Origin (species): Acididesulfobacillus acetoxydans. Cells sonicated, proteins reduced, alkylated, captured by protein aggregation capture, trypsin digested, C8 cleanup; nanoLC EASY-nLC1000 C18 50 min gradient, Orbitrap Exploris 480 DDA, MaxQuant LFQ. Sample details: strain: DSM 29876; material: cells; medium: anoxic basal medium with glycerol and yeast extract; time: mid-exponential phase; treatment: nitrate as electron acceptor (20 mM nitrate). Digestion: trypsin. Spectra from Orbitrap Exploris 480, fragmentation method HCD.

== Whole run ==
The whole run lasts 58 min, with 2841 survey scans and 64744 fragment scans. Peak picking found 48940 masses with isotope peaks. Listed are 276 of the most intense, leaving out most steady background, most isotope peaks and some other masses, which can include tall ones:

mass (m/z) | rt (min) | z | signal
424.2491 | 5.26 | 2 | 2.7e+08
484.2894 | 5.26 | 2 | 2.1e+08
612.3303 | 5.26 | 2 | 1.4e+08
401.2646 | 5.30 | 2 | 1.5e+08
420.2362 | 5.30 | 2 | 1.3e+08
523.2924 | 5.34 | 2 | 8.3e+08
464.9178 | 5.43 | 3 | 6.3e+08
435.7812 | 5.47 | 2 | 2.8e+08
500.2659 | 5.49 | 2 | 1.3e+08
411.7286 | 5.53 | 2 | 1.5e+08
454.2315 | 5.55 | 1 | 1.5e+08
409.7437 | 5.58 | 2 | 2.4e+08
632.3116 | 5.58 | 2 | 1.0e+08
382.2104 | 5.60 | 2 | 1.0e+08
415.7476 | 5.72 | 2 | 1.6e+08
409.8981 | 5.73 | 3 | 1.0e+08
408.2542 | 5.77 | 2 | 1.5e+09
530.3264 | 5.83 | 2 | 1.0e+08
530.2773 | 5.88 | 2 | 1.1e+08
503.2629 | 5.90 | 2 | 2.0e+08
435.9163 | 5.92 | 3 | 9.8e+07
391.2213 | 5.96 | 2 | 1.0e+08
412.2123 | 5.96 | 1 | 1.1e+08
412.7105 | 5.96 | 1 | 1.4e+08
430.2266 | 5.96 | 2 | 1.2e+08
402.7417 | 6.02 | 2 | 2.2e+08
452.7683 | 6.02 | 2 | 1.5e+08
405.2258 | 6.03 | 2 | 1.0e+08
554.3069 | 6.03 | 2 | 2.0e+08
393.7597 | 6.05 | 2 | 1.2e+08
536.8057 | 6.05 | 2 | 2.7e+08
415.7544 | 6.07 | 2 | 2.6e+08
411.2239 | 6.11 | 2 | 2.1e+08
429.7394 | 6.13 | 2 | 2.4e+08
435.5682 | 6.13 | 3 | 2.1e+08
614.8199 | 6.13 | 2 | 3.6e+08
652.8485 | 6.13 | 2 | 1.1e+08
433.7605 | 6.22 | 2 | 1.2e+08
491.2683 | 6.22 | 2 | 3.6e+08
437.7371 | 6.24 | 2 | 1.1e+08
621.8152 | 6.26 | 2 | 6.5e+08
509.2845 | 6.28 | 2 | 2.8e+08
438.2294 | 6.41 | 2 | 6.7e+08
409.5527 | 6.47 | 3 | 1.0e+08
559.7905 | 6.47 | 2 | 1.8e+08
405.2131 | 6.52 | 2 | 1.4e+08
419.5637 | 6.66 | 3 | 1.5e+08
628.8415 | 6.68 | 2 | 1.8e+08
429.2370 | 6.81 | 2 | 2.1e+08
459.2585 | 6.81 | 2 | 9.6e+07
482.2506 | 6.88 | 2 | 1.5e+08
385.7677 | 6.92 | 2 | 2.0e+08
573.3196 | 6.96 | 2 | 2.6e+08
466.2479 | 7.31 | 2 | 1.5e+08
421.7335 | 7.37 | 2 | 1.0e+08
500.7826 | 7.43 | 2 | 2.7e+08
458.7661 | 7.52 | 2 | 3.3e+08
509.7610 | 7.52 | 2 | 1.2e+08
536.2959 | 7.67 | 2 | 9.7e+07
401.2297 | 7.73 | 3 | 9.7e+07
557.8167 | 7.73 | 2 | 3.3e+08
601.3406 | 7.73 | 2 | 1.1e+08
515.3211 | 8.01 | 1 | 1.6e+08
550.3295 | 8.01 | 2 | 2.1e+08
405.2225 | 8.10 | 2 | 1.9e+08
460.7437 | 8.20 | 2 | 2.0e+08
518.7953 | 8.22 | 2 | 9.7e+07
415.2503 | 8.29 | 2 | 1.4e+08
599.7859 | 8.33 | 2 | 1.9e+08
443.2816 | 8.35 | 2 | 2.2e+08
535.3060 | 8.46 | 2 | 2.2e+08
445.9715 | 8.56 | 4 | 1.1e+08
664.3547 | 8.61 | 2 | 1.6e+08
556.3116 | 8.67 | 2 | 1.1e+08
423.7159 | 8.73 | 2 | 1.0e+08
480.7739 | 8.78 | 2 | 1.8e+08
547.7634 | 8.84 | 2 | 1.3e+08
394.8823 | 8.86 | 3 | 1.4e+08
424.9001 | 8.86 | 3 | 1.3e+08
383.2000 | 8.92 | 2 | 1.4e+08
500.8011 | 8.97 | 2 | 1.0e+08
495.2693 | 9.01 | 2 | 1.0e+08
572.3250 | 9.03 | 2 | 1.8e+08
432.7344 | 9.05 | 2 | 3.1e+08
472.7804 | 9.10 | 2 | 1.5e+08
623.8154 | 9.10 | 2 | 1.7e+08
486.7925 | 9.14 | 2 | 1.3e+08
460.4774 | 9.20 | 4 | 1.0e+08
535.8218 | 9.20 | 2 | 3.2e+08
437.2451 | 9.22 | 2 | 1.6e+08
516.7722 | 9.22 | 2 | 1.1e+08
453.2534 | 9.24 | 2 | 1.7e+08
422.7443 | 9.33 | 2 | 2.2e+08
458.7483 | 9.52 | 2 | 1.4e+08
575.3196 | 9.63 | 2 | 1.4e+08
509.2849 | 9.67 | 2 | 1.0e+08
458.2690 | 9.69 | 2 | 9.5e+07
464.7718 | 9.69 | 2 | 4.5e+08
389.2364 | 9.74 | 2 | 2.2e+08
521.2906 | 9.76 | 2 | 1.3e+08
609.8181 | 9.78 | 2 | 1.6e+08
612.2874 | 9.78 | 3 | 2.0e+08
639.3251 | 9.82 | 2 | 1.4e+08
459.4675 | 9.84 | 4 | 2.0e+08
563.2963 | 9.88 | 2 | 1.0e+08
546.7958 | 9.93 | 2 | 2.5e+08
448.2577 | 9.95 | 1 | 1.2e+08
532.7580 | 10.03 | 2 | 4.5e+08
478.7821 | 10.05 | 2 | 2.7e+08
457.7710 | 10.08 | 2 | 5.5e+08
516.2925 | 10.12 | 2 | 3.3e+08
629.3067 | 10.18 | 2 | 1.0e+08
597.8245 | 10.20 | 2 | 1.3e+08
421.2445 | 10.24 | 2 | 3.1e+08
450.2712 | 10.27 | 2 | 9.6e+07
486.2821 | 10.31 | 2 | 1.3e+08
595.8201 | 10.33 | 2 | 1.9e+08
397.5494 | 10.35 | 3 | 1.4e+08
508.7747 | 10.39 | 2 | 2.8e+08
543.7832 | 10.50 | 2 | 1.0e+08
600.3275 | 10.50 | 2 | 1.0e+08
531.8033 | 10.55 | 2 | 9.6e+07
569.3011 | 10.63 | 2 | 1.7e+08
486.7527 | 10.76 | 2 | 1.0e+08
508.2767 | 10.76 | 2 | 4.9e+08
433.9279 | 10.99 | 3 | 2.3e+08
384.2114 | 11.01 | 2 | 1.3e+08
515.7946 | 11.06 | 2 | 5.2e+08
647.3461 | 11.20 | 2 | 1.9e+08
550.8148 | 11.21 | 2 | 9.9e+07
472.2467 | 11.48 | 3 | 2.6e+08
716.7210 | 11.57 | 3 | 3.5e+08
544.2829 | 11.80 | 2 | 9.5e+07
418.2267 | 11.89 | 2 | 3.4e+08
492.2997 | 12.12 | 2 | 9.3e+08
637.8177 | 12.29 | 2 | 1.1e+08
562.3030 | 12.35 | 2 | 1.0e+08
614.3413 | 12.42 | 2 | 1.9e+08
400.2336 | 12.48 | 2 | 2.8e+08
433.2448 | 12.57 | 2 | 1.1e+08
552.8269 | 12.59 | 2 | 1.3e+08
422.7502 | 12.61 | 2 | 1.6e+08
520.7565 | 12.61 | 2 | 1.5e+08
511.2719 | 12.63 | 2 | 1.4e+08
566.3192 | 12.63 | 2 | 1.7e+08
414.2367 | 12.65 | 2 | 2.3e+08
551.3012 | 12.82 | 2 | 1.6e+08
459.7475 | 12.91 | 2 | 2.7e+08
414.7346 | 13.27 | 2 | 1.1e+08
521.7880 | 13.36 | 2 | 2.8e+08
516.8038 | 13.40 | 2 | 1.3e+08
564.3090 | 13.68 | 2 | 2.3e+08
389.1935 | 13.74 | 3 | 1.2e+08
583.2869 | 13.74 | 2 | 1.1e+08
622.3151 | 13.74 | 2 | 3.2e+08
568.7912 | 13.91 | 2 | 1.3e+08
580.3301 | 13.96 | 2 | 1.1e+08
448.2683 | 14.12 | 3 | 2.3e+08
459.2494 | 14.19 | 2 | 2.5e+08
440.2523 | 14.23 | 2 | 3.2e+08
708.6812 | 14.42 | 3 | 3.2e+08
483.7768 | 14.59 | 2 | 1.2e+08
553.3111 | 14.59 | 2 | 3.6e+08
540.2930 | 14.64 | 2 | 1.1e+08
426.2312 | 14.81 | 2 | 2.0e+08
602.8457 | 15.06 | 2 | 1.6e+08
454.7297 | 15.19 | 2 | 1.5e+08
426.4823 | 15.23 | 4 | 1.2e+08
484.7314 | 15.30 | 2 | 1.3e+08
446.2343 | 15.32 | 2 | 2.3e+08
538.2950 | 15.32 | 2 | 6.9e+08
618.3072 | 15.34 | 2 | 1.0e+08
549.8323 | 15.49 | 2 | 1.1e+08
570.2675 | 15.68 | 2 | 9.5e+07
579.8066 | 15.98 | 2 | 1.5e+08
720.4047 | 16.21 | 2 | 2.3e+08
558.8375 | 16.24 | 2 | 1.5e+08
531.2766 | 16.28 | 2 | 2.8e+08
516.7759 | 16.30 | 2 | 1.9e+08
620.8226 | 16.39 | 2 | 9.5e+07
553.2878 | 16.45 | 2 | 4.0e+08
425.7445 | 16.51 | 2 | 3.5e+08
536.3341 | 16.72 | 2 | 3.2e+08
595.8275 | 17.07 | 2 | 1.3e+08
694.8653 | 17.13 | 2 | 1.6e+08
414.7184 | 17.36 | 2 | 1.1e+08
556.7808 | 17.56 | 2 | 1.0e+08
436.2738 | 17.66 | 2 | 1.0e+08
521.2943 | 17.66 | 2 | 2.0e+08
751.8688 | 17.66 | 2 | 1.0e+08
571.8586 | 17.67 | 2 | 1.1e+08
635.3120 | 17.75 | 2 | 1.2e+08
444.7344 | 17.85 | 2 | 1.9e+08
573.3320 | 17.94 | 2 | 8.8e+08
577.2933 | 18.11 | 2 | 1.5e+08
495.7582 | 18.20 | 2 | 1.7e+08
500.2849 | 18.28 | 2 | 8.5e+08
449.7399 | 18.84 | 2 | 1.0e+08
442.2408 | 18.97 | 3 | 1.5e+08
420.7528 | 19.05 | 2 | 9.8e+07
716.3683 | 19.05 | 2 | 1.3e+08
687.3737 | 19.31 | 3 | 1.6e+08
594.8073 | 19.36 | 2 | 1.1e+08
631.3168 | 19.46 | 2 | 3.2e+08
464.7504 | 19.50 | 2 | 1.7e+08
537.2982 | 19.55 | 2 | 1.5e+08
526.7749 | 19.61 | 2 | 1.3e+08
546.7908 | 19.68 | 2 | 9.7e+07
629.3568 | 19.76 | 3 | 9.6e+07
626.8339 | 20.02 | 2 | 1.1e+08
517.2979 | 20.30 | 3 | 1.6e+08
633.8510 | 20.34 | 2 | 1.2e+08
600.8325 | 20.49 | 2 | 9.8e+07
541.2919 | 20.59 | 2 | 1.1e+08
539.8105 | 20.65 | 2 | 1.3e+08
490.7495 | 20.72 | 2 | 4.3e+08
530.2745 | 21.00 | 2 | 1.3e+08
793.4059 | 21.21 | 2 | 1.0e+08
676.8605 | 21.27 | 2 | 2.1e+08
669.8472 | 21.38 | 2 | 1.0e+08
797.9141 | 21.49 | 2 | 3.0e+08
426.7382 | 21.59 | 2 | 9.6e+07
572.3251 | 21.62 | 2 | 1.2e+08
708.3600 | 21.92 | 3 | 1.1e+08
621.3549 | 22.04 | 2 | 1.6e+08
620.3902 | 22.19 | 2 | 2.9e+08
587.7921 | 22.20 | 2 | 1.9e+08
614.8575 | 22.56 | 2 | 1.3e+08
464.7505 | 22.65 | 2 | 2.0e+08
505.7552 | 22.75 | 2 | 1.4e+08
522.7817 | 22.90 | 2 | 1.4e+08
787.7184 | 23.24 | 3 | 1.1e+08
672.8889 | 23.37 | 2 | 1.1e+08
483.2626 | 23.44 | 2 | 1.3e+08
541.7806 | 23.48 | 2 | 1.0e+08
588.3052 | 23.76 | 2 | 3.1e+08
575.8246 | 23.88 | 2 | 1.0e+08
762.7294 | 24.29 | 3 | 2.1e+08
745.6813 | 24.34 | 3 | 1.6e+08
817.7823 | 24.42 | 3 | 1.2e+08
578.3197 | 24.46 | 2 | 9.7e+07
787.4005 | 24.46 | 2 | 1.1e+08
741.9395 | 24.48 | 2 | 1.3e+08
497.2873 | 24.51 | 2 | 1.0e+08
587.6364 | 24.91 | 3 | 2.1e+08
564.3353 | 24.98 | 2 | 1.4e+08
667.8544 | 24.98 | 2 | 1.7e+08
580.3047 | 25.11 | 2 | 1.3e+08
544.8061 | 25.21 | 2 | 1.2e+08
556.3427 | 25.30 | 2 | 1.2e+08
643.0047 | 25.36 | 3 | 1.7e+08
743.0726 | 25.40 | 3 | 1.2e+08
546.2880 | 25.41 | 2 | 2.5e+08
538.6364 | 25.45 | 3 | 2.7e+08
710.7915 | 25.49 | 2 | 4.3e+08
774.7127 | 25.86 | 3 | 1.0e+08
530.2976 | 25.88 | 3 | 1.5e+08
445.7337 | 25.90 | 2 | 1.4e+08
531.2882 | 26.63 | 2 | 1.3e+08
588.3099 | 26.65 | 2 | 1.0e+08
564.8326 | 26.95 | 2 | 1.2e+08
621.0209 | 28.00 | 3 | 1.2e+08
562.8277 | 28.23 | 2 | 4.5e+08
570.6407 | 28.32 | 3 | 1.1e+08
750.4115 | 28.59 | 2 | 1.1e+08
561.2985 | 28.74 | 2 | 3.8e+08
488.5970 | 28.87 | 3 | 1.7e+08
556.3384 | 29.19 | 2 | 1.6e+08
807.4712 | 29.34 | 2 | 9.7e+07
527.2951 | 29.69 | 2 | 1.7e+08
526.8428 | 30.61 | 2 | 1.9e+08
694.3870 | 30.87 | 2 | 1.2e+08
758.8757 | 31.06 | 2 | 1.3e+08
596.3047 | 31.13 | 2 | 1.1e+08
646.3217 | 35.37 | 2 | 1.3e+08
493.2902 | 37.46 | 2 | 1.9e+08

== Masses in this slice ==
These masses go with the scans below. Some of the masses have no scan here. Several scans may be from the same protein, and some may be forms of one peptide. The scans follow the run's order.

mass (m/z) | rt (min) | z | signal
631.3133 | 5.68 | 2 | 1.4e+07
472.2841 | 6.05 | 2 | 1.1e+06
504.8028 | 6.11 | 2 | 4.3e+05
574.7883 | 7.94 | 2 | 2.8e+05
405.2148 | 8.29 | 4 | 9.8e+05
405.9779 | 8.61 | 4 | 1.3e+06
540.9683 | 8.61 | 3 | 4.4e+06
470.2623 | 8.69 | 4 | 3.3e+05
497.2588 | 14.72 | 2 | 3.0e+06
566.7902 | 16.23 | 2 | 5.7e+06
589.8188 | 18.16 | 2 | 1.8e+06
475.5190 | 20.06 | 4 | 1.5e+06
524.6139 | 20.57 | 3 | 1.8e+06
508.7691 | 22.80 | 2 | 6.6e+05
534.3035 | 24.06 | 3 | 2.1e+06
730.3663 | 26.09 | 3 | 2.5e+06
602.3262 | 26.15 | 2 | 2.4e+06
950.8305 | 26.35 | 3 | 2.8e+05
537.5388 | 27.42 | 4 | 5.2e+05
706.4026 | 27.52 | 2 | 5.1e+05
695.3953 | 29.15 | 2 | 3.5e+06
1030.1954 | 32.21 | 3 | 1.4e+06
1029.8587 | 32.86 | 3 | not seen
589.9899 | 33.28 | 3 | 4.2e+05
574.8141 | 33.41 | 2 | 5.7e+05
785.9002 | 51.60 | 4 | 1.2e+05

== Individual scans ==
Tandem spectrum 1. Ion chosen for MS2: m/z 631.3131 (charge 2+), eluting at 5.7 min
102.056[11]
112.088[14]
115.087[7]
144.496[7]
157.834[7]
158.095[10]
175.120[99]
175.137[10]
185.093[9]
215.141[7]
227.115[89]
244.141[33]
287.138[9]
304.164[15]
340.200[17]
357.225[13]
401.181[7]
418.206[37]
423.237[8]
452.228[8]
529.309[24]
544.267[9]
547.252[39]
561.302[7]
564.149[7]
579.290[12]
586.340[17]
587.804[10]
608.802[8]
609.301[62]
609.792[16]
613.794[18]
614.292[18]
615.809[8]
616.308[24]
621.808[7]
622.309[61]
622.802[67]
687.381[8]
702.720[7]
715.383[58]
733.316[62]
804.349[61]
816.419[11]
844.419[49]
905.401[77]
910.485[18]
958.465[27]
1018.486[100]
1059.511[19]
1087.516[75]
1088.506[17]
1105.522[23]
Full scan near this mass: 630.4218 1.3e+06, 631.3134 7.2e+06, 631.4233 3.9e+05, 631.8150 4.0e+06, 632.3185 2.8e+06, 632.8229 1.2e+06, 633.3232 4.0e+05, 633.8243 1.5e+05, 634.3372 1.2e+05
Interpretation: SRLTAGEENER (very strong, 99%)
Fragment assignments: y1 +R (175.120) | y2 +E (304.164) | y3 +N (418.206) | y4 +E (547.252) | y6 +GE (733.316) | y7 +A (804.349) | y8 +T (905.401) | y9 +L (1018.486) | y10(2+) +R (587.804) | b2 +SR (244.141) | b3 +L (357.225) | b5 +TA (529.309) | b6 +G (586.340) | b7 +E (715.383) | b8 +E (844.419) | b9 +N (958.465) | b10 +E (1087.516) | b10(2+) (544.267) | y1-NH3 (158.095) | y2-NH3 (287.138) | y3-NH3 (401.181) | y10-NH3(2+) (579.290) | b2-NH3 (227.115) | b3-NH3 (340.200) | a7 (687.381) | a10 (1059.511) | precursor-H2O(2+) (622.309) | precursor-NH3(2+) (622.802) | LT internal (215.141) | immonium E (102.056) | immonium R-NH3 (112.088)

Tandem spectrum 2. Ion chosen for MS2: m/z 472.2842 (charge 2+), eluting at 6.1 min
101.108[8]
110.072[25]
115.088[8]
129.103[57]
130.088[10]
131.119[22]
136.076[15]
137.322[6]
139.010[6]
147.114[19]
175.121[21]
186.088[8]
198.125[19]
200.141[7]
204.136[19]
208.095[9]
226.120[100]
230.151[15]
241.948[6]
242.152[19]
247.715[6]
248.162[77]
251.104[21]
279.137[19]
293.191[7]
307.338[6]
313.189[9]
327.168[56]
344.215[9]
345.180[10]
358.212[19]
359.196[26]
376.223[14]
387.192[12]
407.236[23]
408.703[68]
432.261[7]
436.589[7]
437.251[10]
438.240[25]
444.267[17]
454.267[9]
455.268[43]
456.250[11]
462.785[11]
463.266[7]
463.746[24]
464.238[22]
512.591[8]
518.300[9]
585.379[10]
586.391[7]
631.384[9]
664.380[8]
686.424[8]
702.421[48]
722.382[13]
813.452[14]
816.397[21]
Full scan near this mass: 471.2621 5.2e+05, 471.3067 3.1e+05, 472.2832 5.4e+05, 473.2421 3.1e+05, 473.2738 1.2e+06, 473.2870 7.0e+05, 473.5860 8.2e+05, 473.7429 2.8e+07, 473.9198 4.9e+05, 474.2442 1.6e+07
Interpretation: LQAIKADGK (strong, 90%)
Fragment assignments: y1 +K (147.114) | y2 +G (204.136) | y5 +KAD (518.300) | y6 +I (631.384) | y7 +A (702.421) | b2 +LQ (242.152) | b3 +A (313.189) | y1-H2O (129.103) | y1-NH3 (130.088) | y8-NH3 (813.452) | immonium K (101.108)

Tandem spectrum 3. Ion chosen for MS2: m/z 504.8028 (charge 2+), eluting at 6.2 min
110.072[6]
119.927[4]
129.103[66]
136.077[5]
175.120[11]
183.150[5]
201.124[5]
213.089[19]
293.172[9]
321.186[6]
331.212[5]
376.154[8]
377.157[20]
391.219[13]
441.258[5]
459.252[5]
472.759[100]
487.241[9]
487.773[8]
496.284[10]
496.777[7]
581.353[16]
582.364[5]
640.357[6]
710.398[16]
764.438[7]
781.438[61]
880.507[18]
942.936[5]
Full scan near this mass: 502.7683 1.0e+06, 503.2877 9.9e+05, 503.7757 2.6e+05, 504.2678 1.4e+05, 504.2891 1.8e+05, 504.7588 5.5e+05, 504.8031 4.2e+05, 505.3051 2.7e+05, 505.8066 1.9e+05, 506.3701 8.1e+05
Interpretation: KVAEHLGVR (very strong, 99%)
Fragment assignments: y1 +R (175.120) | y3 +GV (331.212) | y5 +HL (581.353) | y6 +E (710.398) | y7 +A (781.438) | y7(2+) (391.219) | y8 +V (880.507) | precursor-NH3(2+) (496.284) | immonium H (110.072)

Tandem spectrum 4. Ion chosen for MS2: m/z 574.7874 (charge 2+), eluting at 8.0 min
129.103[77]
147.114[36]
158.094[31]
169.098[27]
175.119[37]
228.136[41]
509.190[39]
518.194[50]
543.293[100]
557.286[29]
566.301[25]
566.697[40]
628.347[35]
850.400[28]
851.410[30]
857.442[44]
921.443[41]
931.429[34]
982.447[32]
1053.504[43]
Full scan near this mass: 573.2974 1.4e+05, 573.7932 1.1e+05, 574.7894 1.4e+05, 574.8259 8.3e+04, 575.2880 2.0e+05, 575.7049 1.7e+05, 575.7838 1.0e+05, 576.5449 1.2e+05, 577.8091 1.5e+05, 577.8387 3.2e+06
Interpretation: INAGEM[+15.9949]AEVAK (strong, 90%)
Fragment assignments: y1 +K (147.114) | y8 (850.400) | y9 +A (921.443) | b2 +IN (228.136) | b9 (931.429) | y1-H2O (129.103) | y9-CH4SO (857.442) | y8 iso1 (851.410)

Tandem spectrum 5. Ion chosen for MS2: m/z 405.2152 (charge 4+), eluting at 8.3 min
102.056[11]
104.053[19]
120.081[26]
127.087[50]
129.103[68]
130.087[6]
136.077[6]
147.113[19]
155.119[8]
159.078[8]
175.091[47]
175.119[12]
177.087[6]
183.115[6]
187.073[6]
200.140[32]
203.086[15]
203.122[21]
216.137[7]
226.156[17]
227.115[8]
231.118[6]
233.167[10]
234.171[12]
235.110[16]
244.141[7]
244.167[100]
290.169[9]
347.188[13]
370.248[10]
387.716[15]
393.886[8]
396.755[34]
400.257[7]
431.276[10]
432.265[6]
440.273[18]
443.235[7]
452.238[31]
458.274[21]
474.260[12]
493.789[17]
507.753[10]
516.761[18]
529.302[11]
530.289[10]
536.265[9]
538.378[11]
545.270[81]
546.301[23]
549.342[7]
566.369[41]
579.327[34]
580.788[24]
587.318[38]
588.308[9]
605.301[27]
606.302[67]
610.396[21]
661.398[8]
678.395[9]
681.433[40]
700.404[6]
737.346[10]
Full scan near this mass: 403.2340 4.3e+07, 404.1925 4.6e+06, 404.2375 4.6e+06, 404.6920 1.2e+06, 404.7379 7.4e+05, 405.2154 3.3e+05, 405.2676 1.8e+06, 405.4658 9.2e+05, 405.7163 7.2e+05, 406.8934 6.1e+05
Interpretation: SRLTAGEENERLSR (very strong, 99%)
Fragment assignments: y1 +R (175.119) | y6(2+) (387.716) | y7(2+) +E (452.238) | y8(2+) +E (516.761) | y9(2+) +G (545.270) | y10(2+) +A (580.788) | b2 +SR (244.141) | b4 +LT (458.274) | y7-H2O(2+) (443.235) | y8-H2O(2+) (507.753) | y9-H2O(2+) (536.265) | b2-NH3 (227.115) | immonium E (102.056)
Likely interfering peptide: KAGIPVPK (2+, m/z 405.27): y1 (147.113) | b2 (200.140) | y2 (244.167) | b4 (370.248) | b6 (566.369) | y6 (610.396) | y7 (681.433)

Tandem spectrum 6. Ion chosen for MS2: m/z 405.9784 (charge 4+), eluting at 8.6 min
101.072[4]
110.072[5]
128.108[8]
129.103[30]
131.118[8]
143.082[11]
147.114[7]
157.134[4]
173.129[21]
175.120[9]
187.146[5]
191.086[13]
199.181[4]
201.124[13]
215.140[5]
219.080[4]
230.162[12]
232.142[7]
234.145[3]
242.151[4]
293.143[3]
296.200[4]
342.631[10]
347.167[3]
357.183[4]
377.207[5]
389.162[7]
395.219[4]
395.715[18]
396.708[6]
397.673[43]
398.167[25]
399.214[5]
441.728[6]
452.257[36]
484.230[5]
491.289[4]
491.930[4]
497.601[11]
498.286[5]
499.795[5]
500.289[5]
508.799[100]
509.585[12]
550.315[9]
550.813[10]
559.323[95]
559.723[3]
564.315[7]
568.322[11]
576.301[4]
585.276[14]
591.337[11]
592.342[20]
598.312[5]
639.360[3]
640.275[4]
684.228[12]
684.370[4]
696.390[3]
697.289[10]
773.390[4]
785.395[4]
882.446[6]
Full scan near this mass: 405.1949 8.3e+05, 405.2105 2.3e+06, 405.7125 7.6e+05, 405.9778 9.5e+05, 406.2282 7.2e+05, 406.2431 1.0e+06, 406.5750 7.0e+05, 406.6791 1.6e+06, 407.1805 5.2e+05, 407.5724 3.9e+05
Interpretation: LQALKGQPTVTHDGR (strong, 90%)
Fragment assignments: y1 +R (175.120) | y2 +G (232.142) | y3 +D (347.167) | y4 +H (484.230) | y5 +T (585.276) | y5(2+) (293.143) | y7 +TV (785.395) | y8 +P (882.446) | y8(2+) (441.728) | y11(2+) +KGQ (598.312) | y11(3+) (399.214) | b2 +LQ (242.151) | immonium Q (101.072) | immonium H (110.072)

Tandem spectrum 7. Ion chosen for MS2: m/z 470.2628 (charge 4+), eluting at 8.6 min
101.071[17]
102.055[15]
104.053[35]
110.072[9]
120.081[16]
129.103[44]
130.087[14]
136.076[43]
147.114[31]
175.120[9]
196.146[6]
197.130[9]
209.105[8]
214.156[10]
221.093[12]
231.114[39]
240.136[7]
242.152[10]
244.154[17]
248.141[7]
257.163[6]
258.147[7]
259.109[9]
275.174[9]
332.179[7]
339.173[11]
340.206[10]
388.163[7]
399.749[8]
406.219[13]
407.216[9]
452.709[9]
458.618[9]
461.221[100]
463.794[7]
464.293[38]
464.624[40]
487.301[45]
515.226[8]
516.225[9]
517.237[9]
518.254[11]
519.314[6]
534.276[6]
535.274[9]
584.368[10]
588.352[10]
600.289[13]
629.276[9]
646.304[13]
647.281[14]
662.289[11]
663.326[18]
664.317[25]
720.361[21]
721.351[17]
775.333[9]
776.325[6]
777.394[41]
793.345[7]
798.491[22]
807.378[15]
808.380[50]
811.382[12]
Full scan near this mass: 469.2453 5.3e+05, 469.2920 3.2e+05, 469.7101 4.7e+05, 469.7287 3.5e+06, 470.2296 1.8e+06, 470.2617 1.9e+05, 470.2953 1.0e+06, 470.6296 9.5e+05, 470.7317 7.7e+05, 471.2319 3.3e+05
Interpretation: EKLQALKGQPTVTHDGR (weak, 45%)
Fragment assignments: y1 +R (175.120) | b2 +EK (258.147) | b2-H2O (240.136) | a1 (102.055) | immonium Q (101.071) | immonium H (110.072)

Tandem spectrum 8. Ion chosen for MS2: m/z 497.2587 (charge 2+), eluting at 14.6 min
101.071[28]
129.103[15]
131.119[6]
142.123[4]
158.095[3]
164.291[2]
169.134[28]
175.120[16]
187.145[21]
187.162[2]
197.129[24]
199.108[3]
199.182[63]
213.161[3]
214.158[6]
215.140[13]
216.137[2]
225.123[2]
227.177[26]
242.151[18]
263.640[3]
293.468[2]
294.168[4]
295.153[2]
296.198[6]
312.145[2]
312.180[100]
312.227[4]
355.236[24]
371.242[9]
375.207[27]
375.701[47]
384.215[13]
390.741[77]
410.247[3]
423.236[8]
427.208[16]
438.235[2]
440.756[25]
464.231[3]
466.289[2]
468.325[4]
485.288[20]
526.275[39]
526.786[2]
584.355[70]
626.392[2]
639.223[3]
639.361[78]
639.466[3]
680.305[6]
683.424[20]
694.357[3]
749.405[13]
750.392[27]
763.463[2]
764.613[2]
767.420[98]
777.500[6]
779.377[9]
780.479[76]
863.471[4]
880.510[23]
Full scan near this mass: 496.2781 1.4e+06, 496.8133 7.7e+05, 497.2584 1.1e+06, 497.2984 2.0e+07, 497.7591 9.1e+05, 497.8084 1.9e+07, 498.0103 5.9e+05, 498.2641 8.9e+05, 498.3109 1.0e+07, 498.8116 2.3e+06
Interpretation: LTVTDMGTR (strong, 90%)
Fragment assignments: y1 +R (175.120) | y4 +MGT (464.231) | y6 +TD (680.305) | y7 +V (779.377) | b2 +LT (215.140) | y1-NH3 (158.095) | b2-H2O (197.129) | b3-H2O (296.198) | a2 (187.145)
Likely interfering peptide: ITPVVNPVR (2+, m/z 497.81): y3 (371.242) | y4 (485.288) | y5 (584.355) | y6 (683.424) | y7 (780.479)

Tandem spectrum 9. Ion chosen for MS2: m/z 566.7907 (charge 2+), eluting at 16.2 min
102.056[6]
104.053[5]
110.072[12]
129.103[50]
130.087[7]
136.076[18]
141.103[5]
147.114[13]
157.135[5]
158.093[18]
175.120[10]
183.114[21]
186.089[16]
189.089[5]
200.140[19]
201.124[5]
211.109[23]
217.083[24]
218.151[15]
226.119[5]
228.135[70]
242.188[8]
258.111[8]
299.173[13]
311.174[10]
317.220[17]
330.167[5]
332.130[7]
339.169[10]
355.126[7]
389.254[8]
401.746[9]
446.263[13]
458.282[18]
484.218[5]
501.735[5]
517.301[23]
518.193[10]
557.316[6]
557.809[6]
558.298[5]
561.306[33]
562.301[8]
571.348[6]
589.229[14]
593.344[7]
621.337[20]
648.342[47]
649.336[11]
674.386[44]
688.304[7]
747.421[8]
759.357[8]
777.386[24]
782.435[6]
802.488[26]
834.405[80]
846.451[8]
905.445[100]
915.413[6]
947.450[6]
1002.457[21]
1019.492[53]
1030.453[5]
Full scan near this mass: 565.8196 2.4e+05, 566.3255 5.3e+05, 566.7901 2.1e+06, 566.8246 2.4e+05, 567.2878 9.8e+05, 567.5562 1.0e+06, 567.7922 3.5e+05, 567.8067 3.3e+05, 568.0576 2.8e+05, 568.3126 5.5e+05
Compared with scan 4, this peptide measures about 15.99 Da lighter. Recurring here: scan 4's b2 and y1. Moved by the same mass: scan 4's y8 to 834.405, y9 to 905.445.
Interpretation: INAGEMAEVAK (very strong, 99%)
Fragment assignments: y1 +K (147.114) | y2 +A (218.151) | y3 +V (317.220) | y4 +E (446.263) | y5 +A (517.301) | y6 +M (648.342) | y7 +E (777.386) | y8 +G (834.405) | y9 +A (905.445) | y10 +N (1019.492) | b2 +IN (228.135) | b3 +A (299.173) | y1-H2O (129.103) | y1-NH3 (130.087) | y2-NH3 (201.124) | y10-NH3 (1002.457) | y10-NH3(2+) (501.735) | b2-NH3 (211.109) | b4-NH3 (339.169) | a2 (200.140) | NA-CO internal (158.093) | NA internal (186.089) | AGE internal (258.111) | EMA internal (332.130) | immonium E (102.056) | immonium M (104.053)
Likely interfering peptide: SEIKIGDTLR (2+, m/z 566.32): y1 (175.120) | b2 (217.083) | b3 (330.167) | y3 (389.254) | y5 (561.306) | b5 (571.348) | y6 (674.386) | y7 (802.488)

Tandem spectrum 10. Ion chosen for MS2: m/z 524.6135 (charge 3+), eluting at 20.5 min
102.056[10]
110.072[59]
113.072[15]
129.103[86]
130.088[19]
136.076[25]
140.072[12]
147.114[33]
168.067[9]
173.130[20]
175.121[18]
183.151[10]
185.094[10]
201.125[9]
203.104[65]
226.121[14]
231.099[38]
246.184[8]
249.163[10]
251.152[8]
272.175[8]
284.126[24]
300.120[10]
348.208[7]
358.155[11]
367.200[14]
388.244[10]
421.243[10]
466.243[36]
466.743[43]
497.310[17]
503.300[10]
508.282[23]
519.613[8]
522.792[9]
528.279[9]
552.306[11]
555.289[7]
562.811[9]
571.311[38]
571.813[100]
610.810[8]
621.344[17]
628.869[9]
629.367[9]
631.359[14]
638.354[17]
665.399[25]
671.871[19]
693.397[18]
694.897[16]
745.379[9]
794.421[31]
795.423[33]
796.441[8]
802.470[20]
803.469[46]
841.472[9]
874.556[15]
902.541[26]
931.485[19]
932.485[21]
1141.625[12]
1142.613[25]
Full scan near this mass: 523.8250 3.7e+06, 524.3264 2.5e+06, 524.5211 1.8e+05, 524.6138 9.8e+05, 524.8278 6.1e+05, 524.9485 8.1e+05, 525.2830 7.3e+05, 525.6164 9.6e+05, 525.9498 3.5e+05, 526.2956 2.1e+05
Interpretation: TESIPLHYQLTNR (very strong, 99%)
Fragment assignments: y1 +R (175.121) | y4 +LTN (503.300) | y5 +Q (631.359) | y6 +Y (794.421) | y7 +H (931.485) | y7(2+) (466.243) | y8(2+) +L (522.792) | y9 +P (1141.625) | y9(2+) (571.311) | b2 +TE (231.099) | b5 +SIP (528.279) | y9-NH3(2+) (562.811) | b3-H2O (300.120) | a2 (203.104) | PLH internal (348.208) | immonium E (102.056) | immonium H (110.072) | immonium Y (136.076) | y7 iso1 (932.485)

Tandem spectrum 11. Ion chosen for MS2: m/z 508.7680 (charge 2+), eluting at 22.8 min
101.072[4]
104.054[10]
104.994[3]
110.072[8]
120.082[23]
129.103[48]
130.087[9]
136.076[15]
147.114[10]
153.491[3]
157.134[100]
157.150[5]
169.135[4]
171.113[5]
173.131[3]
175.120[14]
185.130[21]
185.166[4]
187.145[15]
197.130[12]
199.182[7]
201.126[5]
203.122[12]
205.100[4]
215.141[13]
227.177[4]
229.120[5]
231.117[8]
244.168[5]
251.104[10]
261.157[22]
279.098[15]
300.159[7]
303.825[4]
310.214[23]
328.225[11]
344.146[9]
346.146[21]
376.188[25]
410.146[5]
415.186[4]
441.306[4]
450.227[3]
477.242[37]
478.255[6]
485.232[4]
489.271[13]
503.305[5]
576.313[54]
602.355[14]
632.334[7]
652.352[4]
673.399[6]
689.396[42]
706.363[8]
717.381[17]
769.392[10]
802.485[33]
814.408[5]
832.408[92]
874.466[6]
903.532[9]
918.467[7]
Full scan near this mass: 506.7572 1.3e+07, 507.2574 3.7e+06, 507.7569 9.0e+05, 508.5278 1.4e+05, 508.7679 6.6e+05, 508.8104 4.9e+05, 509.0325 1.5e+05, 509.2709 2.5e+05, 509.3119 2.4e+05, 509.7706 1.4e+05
Interpretation: AIDDLIDGGK (very strong, 99%)
Fragment assignments: y1 +K (147.114) | y3 +GG (261.157) | y4 +D (376.188) | y5 +I (489.271) | y6 +L (602.355) | y7 +D (717.381) | y8 +D (832.408) | b2 +AI (185.130) | b3 +D (300.159) | b4 +D (415.186) | y1-H2O (129.103) | y1-NH3 (130.087) | y8-H2O (814.408) | a2 (157.134) | IDD internal (344.146)
Likely interfering peptide: LTLLVTGGSR (2+, m/z 508.81): y1 (175.120) | b2 (215.141) | b3 (328.225) | y5 (477.242) | y6 (576.313) | y7 (689.396) | y8 (802.485) | y9 (903.532)

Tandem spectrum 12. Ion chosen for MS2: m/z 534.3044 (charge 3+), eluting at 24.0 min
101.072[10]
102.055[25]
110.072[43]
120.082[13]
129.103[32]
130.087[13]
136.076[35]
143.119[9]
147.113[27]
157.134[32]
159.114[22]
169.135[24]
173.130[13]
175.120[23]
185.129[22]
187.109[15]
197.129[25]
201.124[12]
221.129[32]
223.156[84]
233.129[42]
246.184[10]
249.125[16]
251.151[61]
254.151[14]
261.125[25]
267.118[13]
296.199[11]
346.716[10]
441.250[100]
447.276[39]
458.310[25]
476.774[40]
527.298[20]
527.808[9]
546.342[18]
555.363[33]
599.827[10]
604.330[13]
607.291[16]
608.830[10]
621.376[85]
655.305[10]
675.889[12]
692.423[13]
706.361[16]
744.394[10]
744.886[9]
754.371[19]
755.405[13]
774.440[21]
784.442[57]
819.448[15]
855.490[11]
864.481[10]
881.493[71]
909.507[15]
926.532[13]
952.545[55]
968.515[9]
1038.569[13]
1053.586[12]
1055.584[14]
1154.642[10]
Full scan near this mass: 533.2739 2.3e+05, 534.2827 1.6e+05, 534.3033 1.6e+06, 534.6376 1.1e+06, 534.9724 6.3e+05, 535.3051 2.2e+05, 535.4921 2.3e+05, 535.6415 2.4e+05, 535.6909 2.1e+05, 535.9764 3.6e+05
Interpretation: IASLYTPYHPAVLR (very strong, 99%)
Fragment assignments: y1 +R (175.120) | y4 +AVL (458.310) | y5 +P (555.363) | y6 +H (692.423) | y6(2+) (346.716) | y7 +Y (855.490) | y8 +P (952.545) | y8(2+) (476.774) | y9 +T (1053.586) | y9(2+) (527.298) | y10(2+) +Y (608.830) | b2 +IA (185.129) | y10-H2O(2+) (599.827) | b3-H2O (254.151) | a2 (157.134) | immonium H (110.072) | immonium Y (136.076)

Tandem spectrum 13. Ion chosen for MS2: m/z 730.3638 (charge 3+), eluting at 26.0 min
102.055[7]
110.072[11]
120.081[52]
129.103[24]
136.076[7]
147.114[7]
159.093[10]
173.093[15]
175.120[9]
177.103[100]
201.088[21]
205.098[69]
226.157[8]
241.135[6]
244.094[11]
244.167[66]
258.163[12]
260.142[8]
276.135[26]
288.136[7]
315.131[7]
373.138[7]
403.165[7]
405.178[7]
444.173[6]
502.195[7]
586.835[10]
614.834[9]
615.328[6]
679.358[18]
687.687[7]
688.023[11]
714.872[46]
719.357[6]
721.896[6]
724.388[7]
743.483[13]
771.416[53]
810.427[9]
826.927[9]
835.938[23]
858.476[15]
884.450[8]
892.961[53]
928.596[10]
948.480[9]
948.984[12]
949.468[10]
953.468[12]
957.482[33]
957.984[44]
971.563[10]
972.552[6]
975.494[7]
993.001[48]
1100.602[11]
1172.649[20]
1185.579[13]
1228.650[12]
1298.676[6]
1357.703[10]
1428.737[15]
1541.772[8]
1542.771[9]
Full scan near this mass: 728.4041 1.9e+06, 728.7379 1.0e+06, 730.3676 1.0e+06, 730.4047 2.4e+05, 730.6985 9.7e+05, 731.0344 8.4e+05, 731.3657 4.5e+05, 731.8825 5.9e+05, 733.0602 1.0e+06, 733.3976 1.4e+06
Interpretation: GFAENELAEQELSERELPK (very strong, 99%)
Fragment assignments: y1 +K (147.114) | y2 +P (244.167) | y7 (858.476) | y8 +L (971.563) | y9 +E (1100.602) | y10 +Q (1228.650) | y10(2+) (614.834) | y11 +E (1357.703) | y11(2+) (679.358) | y12 +A (1428.737) | y12(2+) (714.872) | y13(2+) +L (771.416) | y14(2+) +E (835.938) | y15(2+) +N (892.961) | y16(2+) +E (957.482) | y17(2+) +A (993.001) | b2 +GF (205.098) | b3 +A (276.135) | b4 +E (405.178) | y1-H2O (129.103) | y2-H2O (226.157) | y14-H2O(2+) (826.927) | y15-NH3(2+) (884.450) | y16-H2O(2+) (948.480) | b5-NH3 (502.195) | a2 (177.103) | AE-CO internal (173.093) | AE internal (201.088) | EN internal (244.094) | AEN internal (315.131) | ENE internal (373.138) | AENE internal (444.173) | immonium E (102.055) | immonium F (120.081) | y16-H2O(2+) iso1 (948.984) | y16(2+) iso1 (957.984)

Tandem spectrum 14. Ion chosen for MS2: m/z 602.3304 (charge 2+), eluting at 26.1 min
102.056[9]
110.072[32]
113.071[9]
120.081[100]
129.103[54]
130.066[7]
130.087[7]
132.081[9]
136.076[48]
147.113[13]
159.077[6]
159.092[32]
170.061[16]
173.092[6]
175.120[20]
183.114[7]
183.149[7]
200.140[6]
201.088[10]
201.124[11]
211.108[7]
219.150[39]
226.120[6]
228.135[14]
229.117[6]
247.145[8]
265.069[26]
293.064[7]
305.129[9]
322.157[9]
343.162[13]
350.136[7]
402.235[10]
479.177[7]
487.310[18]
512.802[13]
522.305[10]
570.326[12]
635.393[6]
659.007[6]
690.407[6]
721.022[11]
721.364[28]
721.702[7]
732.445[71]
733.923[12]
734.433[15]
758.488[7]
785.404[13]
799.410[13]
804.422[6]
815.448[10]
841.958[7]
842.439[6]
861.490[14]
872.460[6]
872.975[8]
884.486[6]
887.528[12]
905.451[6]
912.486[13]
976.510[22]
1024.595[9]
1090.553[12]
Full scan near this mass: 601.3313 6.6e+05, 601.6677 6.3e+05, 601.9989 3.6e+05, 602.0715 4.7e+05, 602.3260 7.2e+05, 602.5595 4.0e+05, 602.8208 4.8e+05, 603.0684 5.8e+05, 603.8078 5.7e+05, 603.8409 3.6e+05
Interpretation: LNDEPIAYLR (strong, 90%)
Fragment assignments: y1 +R (175.120) | y4 +AYL (522.305) | y5 +I (635.393) | y6 +P (732.445) | y7 +E (861.490) | y8 +D (976.510) | y9 +N (1090.553) | b2 +LN (228.135) | b3 +D (343.162) | b2-NH3 (211.108) | a2 (200.140) | immonium E (102.056) | immonium Y (136.076)

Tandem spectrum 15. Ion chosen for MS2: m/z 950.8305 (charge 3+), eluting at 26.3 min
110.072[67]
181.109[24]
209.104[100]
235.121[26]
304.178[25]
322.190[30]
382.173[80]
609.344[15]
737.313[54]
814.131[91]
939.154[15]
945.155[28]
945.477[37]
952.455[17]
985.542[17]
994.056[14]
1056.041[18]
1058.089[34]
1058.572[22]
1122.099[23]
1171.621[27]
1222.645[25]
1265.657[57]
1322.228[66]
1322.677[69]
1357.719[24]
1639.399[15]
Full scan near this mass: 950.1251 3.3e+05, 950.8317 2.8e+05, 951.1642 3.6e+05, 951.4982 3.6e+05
Interpretation: HAISTVMPIRPINLAQATAQPEEPHE (weak, 60%)
Fragment assignments: y3 +PHE (382.173) | y6 +PEE (737.313) | y19(2+) (1056.041) | b2 +HA (209.104) | b3 +I (322.190) | b6 +STV (609.344) | b3-H2O (304.178) | a2 (181.109) | precursor-NH3(3+) (945.155) | PH internal (235.121) | immonium H (110.072)

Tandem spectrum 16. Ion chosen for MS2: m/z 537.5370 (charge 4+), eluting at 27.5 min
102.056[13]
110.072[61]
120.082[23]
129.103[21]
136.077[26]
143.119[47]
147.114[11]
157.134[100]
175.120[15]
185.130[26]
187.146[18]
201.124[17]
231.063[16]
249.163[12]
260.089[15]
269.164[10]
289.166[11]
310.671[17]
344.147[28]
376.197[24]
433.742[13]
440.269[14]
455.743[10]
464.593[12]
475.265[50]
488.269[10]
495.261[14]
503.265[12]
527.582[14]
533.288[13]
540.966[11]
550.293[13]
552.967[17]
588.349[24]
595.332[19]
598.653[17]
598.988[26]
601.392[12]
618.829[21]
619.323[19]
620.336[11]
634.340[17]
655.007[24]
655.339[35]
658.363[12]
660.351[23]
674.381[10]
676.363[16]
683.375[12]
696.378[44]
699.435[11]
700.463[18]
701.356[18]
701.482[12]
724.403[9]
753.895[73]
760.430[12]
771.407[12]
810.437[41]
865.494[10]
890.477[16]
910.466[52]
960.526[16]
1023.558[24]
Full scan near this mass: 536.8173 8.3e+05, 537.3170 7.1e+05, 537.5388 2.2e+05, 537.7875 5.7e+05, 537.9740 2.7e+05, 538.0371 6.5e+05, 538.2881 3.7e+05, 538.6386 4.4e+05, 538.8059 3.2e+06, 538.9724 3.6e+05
Interpretation: AIDDLIDGGKLTVTDMGTRR (strong, 90%)
Fragment assignments: y1 +R (175.120) | y5 (620.336) | y5(2+) (310.671) | y13(2+) (696.378) | y13(3+) (464.593) | y14(2+) +D (753.895) | y15(2+) +I (810.437) | y18(3+) +DDL (655.007) | b2 +AI (185.130) | a2 (157.134) | IDD internal (344.147) | y18(3+) iso1 (655.339)

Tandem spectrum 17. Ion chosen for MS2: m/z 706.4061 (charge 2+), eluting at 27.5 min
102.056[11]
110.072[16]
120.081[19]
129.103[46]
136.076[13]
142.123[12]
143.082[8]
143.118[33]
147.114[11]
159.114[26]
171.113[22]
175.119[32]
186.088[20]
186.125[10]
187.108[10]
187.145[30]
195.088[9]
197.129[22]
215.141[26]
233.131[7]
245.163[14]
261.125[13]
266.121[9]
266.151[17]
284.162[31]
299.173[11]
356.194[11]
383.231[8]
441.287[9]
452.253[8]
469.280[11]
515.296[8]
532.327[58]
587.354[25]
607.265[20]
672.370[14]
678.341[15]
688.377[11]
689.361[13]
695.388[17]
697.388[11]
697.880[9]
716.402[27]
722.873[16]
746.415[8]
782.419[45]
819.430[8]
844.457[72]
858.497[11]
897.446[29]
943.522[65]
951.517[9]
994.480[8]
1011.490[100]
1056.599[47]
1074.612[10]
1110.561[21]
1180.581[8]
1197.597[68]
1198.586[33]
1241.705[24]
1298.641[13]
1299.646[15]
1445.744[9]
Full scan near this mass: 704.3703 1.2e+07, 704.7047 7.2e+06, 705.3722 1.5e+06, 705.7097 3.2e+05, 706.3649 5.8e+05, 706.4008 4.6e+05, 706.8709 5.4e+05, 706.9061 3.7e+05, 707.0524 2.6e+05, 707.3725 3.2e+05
Interpretation: AVGQLVQEGLLER (very strong, 99%)
Fragment assignments: y1 +R (175.119) | y5 (587.354) | y6 +E (716.402) | y7 +Q (844.457) | y8 +V (943.522) | y9 +L (1056.599) | y11 +GQ (1241.705) | b2 +AV (171.113) | b4 +GQ (356.194) | b5 +L (469.280) | b5-NH3 (452.253) | a2 (143.118) | precursor-H2O(2+) (697.388) | precursor-NH3(2+) (697.880) | GQL internal (299.173) | immonium E (102.056)
Likely interfering peptide: ITSVNDSYPLFR (2+, m/z 706.36): b2 (215.141) | y4 (532.327) | y5 (695.388) | y6 (782.419) | y7 (897.446) | y8 (1011.490) | y9 (1110.561) | y10 (1197.597) | y11 (1298.641)

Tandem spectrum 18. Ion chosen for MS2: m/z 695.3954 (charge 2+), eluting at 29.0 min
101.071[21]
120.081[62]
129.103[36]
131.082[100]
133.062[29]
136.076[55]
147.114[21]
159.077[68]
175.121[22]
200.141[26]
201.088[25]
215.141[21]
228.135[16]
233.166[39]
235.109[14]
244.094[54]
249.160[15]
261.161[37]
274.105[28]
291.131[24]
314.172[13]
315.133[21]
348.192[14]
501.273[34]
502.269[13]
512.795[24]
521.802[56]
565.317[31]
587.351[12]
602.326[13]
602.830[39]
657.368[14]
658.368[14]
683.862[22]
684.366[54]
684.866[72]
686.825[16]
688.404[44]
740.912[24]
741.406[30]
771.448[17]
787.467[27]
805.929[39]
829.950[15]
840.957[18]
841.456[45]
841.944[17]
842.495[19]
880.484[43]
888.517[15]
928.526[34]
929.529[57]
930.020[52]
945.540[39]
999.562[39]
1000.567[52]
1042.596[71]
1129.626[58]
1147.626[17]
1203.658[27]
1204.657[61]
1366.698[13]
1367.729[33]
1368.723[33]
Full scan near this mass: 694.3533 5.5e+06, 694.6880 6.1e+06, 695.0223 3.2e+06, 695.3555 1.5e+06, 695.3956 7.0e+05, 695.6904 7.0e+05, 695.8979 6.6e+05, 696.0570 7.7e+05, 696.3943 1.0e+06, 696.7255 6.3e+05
Interpretation: IFSPGTVTAEIVR (very strong, 99%)
Fragment assignments: y1 +R (175.121) | y5 (587.351) | y6 +T (688.404) | y7 +V (787.467) | y8 +T (888.517) | y9 +G (945.540) | y10 +P (1042.596) | y10(2+) (521.802) | y11 +S (1129.626) | y11(2+) (565.317) | b2 +IF (261.161) | b3 +S (348.192) | b5 +PG (502.269) | y9-NH3 (928.526) | y10-H2O(2+) (512.795) | b7-H2O (684.366) | a2 (233.166) | AEI internal (314.172) | immonium F (120.081)
Likely interfering peptide: SADQAEIYGFASALRPEQK (3+, m/z 694.35): y1 (147.114) | b2 (159.077) | b3 (274.105) | y5 (657.368) | y9 (999.562) | y11 (1203.658)

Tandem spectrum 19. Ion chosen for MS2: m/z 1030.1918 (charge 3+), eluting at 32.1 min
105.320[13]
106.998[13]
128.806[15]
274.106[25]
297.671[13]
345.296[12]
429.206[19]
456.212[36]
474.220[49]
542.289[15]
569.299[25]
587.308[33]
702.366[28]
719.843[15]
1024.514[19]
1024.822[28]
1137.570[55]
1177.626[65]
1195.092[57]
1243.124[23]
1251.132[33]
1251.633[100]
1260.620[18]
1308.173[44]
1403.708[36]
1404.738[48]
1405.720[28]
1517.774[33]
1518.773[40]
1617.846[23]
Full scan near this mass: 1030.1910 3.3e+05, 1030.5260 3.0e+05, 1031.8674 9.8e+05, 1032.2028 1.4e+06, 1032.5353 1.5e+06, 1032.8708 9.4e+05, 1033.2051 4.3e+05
Interpretation: TGDSLILDGNSGEVIVN[+0.9840]PEPDVLGTYREK (moderate, 65%); alternatively TGDSLILDGN[+0.9840]SGEVIVNPEPDVLGTYREK (very weak, 20%)
Fragment assignments for the leading candidate: y10 (1177.626) | y12 +PE (1403.708) | y12(2+) (702.366) | y13 +N[+0.9840] (1518.773) | y14 +V (1617.846) | y21(2+) (1137.570) | y22(2+) +D (1195.092) | y23(2+) +L (1251.633) | y24(2+) +I (1308.173) | b3 +TGD (274.106) | b5 +SL (474.220) | b6 +I (587.308) | y23-NH3(2+) (1243.124) | b5-H2O (456.212) | b6-H2O (569.299) | precursor-NH3(3+) (1024.514)

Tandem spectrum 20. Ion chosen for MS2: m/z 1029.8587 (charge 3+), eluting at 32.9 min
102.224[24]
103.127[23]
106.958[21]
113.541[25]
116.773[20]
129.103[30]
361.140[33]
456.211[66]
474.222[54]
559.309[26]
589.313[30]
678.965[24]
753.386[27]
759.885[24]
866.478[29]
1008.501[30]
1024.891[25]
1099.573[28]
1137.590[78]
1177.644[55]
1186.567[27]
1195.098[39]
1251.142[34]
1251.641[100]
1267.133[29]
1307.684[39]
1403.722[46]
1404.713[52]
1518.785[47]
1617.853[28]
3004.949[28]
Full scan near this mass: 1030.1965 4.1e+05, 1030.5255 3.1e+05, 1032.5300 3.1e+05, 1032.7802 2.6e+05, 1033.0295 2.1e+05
Interpretation: TGDSLILDGNSGEVIVNPEPDVLGTYREK (strong, 90%)
Fragment assignments: y6 (753.386) | y7 +L (866.478) | y10 +PDV (1177.644) | y10(2+) (589.313) | y12 +PE (1403.722) | y23(2+) (1251.142) | y24(2+) +I (1307.684) | b4 (361.140) | b5 +L (474.222) | y1-H2O (129.103) | y20-H2O(2+) (1099.573) | b5-H2O (456.211) | y12 iso1 (1404.713)

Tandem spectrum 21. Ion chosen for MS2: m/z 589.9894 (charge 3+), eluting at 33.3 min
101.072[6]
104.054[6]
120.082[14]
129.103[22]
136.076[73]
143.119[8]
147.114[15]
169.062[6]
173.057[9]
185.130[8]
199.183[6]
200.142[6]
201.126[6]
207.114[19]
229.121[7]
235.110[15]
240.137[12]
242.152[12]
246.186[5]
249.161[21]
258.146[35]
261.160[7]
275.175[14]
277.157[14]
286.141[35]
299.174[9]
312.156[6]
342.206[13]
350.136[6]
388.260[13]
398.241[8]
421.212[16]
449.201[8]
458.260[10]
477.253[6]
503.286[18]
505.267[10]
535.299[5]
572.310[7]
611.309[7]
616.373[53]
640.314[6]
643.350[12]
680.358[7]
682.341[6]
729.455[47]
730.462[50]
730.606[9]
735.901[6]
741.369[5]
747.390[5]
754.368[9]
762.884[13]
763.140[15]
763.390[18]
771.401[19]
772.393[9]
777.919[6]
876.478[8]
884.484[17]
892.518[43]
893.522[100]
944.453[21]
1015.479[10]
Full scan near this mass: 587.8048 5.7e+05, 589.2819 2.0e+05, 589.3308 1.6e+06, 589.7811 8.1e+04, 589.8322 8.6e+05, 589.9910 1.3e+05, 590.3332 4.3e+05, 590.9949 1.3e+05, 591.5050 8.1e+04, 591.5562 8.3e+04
Interpretation: ALNVMQNILQANPDVK (strong, 90%)
Fragment assignments: y1 +K (147.114) | y2 +V (246.186) | y4 +PD (458.260) | y5 +N (572.310) | y6 +A (643.350) | y7 +Q (771.401) | y8 +L (884.484) | b2 +AL (185.130) | b3 +N (299.174) | b4 +V (398.241) | y1-H2O (129.103) | b6-NH3 (640.314) | b7-NH3 (754.368) | immonium Q (101.072) | immonium M (104.054)

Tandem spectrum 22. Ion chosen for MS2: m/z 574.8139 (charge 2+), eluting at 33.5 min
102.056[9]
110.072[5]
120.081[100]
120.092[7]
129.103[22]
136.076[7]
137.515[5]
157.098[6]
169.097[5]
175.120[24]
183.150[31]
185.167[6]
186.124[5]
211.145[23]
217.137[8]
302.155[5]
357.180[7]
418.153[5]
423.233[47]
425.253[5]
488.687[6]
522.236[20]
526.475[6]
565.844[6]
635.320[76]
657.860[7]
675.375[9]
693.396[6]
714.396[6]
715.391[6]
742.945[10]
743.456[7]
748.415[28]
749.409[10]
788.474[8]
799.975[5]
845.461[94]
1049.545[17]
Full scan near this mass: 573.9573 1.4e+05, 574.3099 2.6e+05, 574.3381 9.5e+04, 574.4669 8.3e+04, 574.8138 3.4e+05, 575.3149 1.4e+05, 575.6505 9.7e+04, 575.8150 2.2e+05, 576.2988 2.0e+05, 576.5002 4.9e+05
Interpretation: VGFPILTMDR (very strong, 99%)
Fragment assignments: y1 +R (175.120) | y4 +TMD (522.236) | y5 +L (635.320) | y6 +I (748.415) | y7 +P (845.461) | y7(2+) (423.233) | y9 +GF (1049.545) | b2 +VG (157.098) | a2 (129.103) | PI-CO internal (183.150) | PI internal (211.145) | immonium F (120.081)

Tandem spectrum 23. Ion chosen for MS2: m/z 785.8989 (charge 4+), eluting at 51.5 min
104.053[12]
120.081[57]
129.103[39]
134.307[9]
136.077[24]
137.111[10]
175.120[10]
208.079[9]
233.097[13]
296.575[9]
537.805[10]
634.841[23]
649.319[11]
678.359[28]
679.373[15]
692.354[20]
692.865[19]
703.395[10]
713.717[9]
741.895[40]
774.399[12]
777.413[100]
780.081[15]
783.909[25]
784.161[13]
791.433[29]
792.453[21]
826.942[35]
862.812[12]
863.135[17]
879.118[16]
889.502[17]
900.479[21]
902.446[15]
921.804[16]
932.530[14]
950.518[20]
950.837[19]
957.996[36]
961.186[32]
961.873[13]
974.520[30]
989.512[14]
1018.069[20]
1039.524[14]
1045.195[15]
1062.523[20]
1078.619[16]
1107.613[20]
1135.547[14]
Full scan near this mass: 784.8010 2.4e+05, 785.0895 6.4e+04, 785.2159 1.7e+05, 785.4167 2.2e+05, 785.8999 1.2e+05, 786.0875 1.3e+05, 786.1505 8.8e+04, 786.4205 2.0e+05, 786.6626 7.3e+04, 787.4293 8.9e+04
Interpretation: none found

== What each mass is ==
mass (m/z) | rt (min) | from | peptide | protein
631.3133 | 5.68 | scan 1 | SRLTAGEENER | Phosphoenolpyruvate-protein phosphotransferase (A0A8S0X198)
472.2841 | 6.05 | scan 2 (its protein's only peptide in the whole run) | LQAIKADGK | ROK family (A0A8S0VYJ7) (rests on one peptide)
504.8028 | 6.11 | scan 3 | KVAEHLGVR | GntR bacterial regulatory protein HTH signature (A0A8S0X771)
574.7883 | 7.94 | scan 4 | INAGEM[+15.9949]AEVAK | Uncharacterized protein (A0A8S0X505)
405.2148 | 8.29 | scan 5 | SRLTAGEENERLSR | Phosphoenolpyruvate-protein phosphotransferase (A0A8S0X198)
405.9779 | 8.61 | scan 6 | LQALKGQPTVTHDGR | Phosphoenolpyruvate-protein phosphotransferase (A0A8S0X198)
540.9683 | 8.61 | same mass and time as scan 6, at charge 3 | LQALKGQPTVTHDGR | Phosphoenolpyruvate-protein phosphotransferase (A0A8S0X198)
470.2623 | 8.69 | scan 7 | EKLQALKGQPTVTHDGR (only a guess) | Phosphoenolpyruvate-protein phosphotransferase (A0A8S0X198), if the peptide is right
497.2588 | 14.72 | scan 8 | LTVTDMGTR | Uncharacterized protein (A0A8S0X505)
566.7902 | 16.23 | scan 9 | INAGEMAEVAK | Uncharacterized protein (A0A8S0X505)
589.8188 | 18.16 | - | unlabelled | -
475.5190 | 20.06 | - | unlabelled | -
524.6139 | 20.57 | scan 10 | TESIPLHYQLTNR | GntR bacterial regulatory protein HTH signature (A0A8S0X771)
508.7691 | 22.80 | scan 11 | AIDDLIDGGK | Uncharacterized protein (A0A8S0X505)
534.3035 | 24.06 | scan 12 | IASLYTPYHPAVLR | Phosphoenolpyruvate-protein phosphotransferase (A0A8S0X198)
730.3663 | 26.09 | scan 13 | GFAENELAEQELSERELPK | Prokaryotic signal transducing protein (A0A8S0Y397)
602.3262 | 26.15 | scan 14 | LNDEPIAYLR | GntR bacterial regulatory protein HTH signature (A0A8S0X771)
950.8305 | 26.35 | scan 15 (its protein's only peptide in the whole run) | HAISTVMPIRPINLAQATAQPEEPHE (uncertain) | hfq, if the peptide is right (rests on one peptide)
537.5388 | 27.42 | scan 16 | AIDDLIDGGKLTVTDMGTRR | Uncharacterized protein (A0A8S0X505)
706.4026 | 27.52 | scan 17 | AVGQLVQEGLLER | GntR bacterial regulatory protein HTH signature (A0A8S0X771)
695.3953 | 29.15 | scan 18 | IFSPGTVTAEIVR | Methylmalonyl-CoA mutase C-terminal domain protein (A0A8S0W8F5)
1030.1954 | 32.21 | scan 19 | TGDSLILDGNSGEVIVN[+0.9840]PEPDVLGTYREK (site uncertain) | Phosphoenolpyruvate-protein phosphotransferase (A0A8S0X198)
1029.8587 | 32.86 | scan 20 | TGDSLILDGNSGEVIVNPEPDVLGTYREK | Phosphoenolpyruvate-protein phosphotransferase (A0A8S0X198)
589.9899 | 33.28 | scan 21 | ALNVMQNILQANPDVK | D-ribose-binding protein (A0A8S0X6Z2)
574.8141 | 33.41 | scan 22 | VGFPILTMDR | GntR bacterial regulatory protein HTH signature (A0A8S0X771)
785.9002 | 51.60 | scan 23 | unlabelled | -

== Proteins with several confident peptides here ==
- Scans 1, 5, 6, 12, 19 and 20: 5 peptides of Phosphoenolpyruvate-protein phosphotransferase (DEACI_3834, A0A8S0X198). These scans cover residues 29-42, 209-237, 248-262 and 465-478 of its 563 residues. Scan 7 may belong here too.
- Scans 3, 10, 14, 17 and 22: 5 peptides of GntR bacterial regulatory protein HTH signature (DEACI_0056, A0A8S0X771). These scans cover residues 5-17, 53-65, 139-148 and 196-214 of its 255 residues.
- Scans 4, 8, 9, 11 and 16: 4 peptides of Uncharacterized protein (DEACI_1894, A0A8S0X505). These scans cover residues 49-68 and 86-96 of its 147 residues.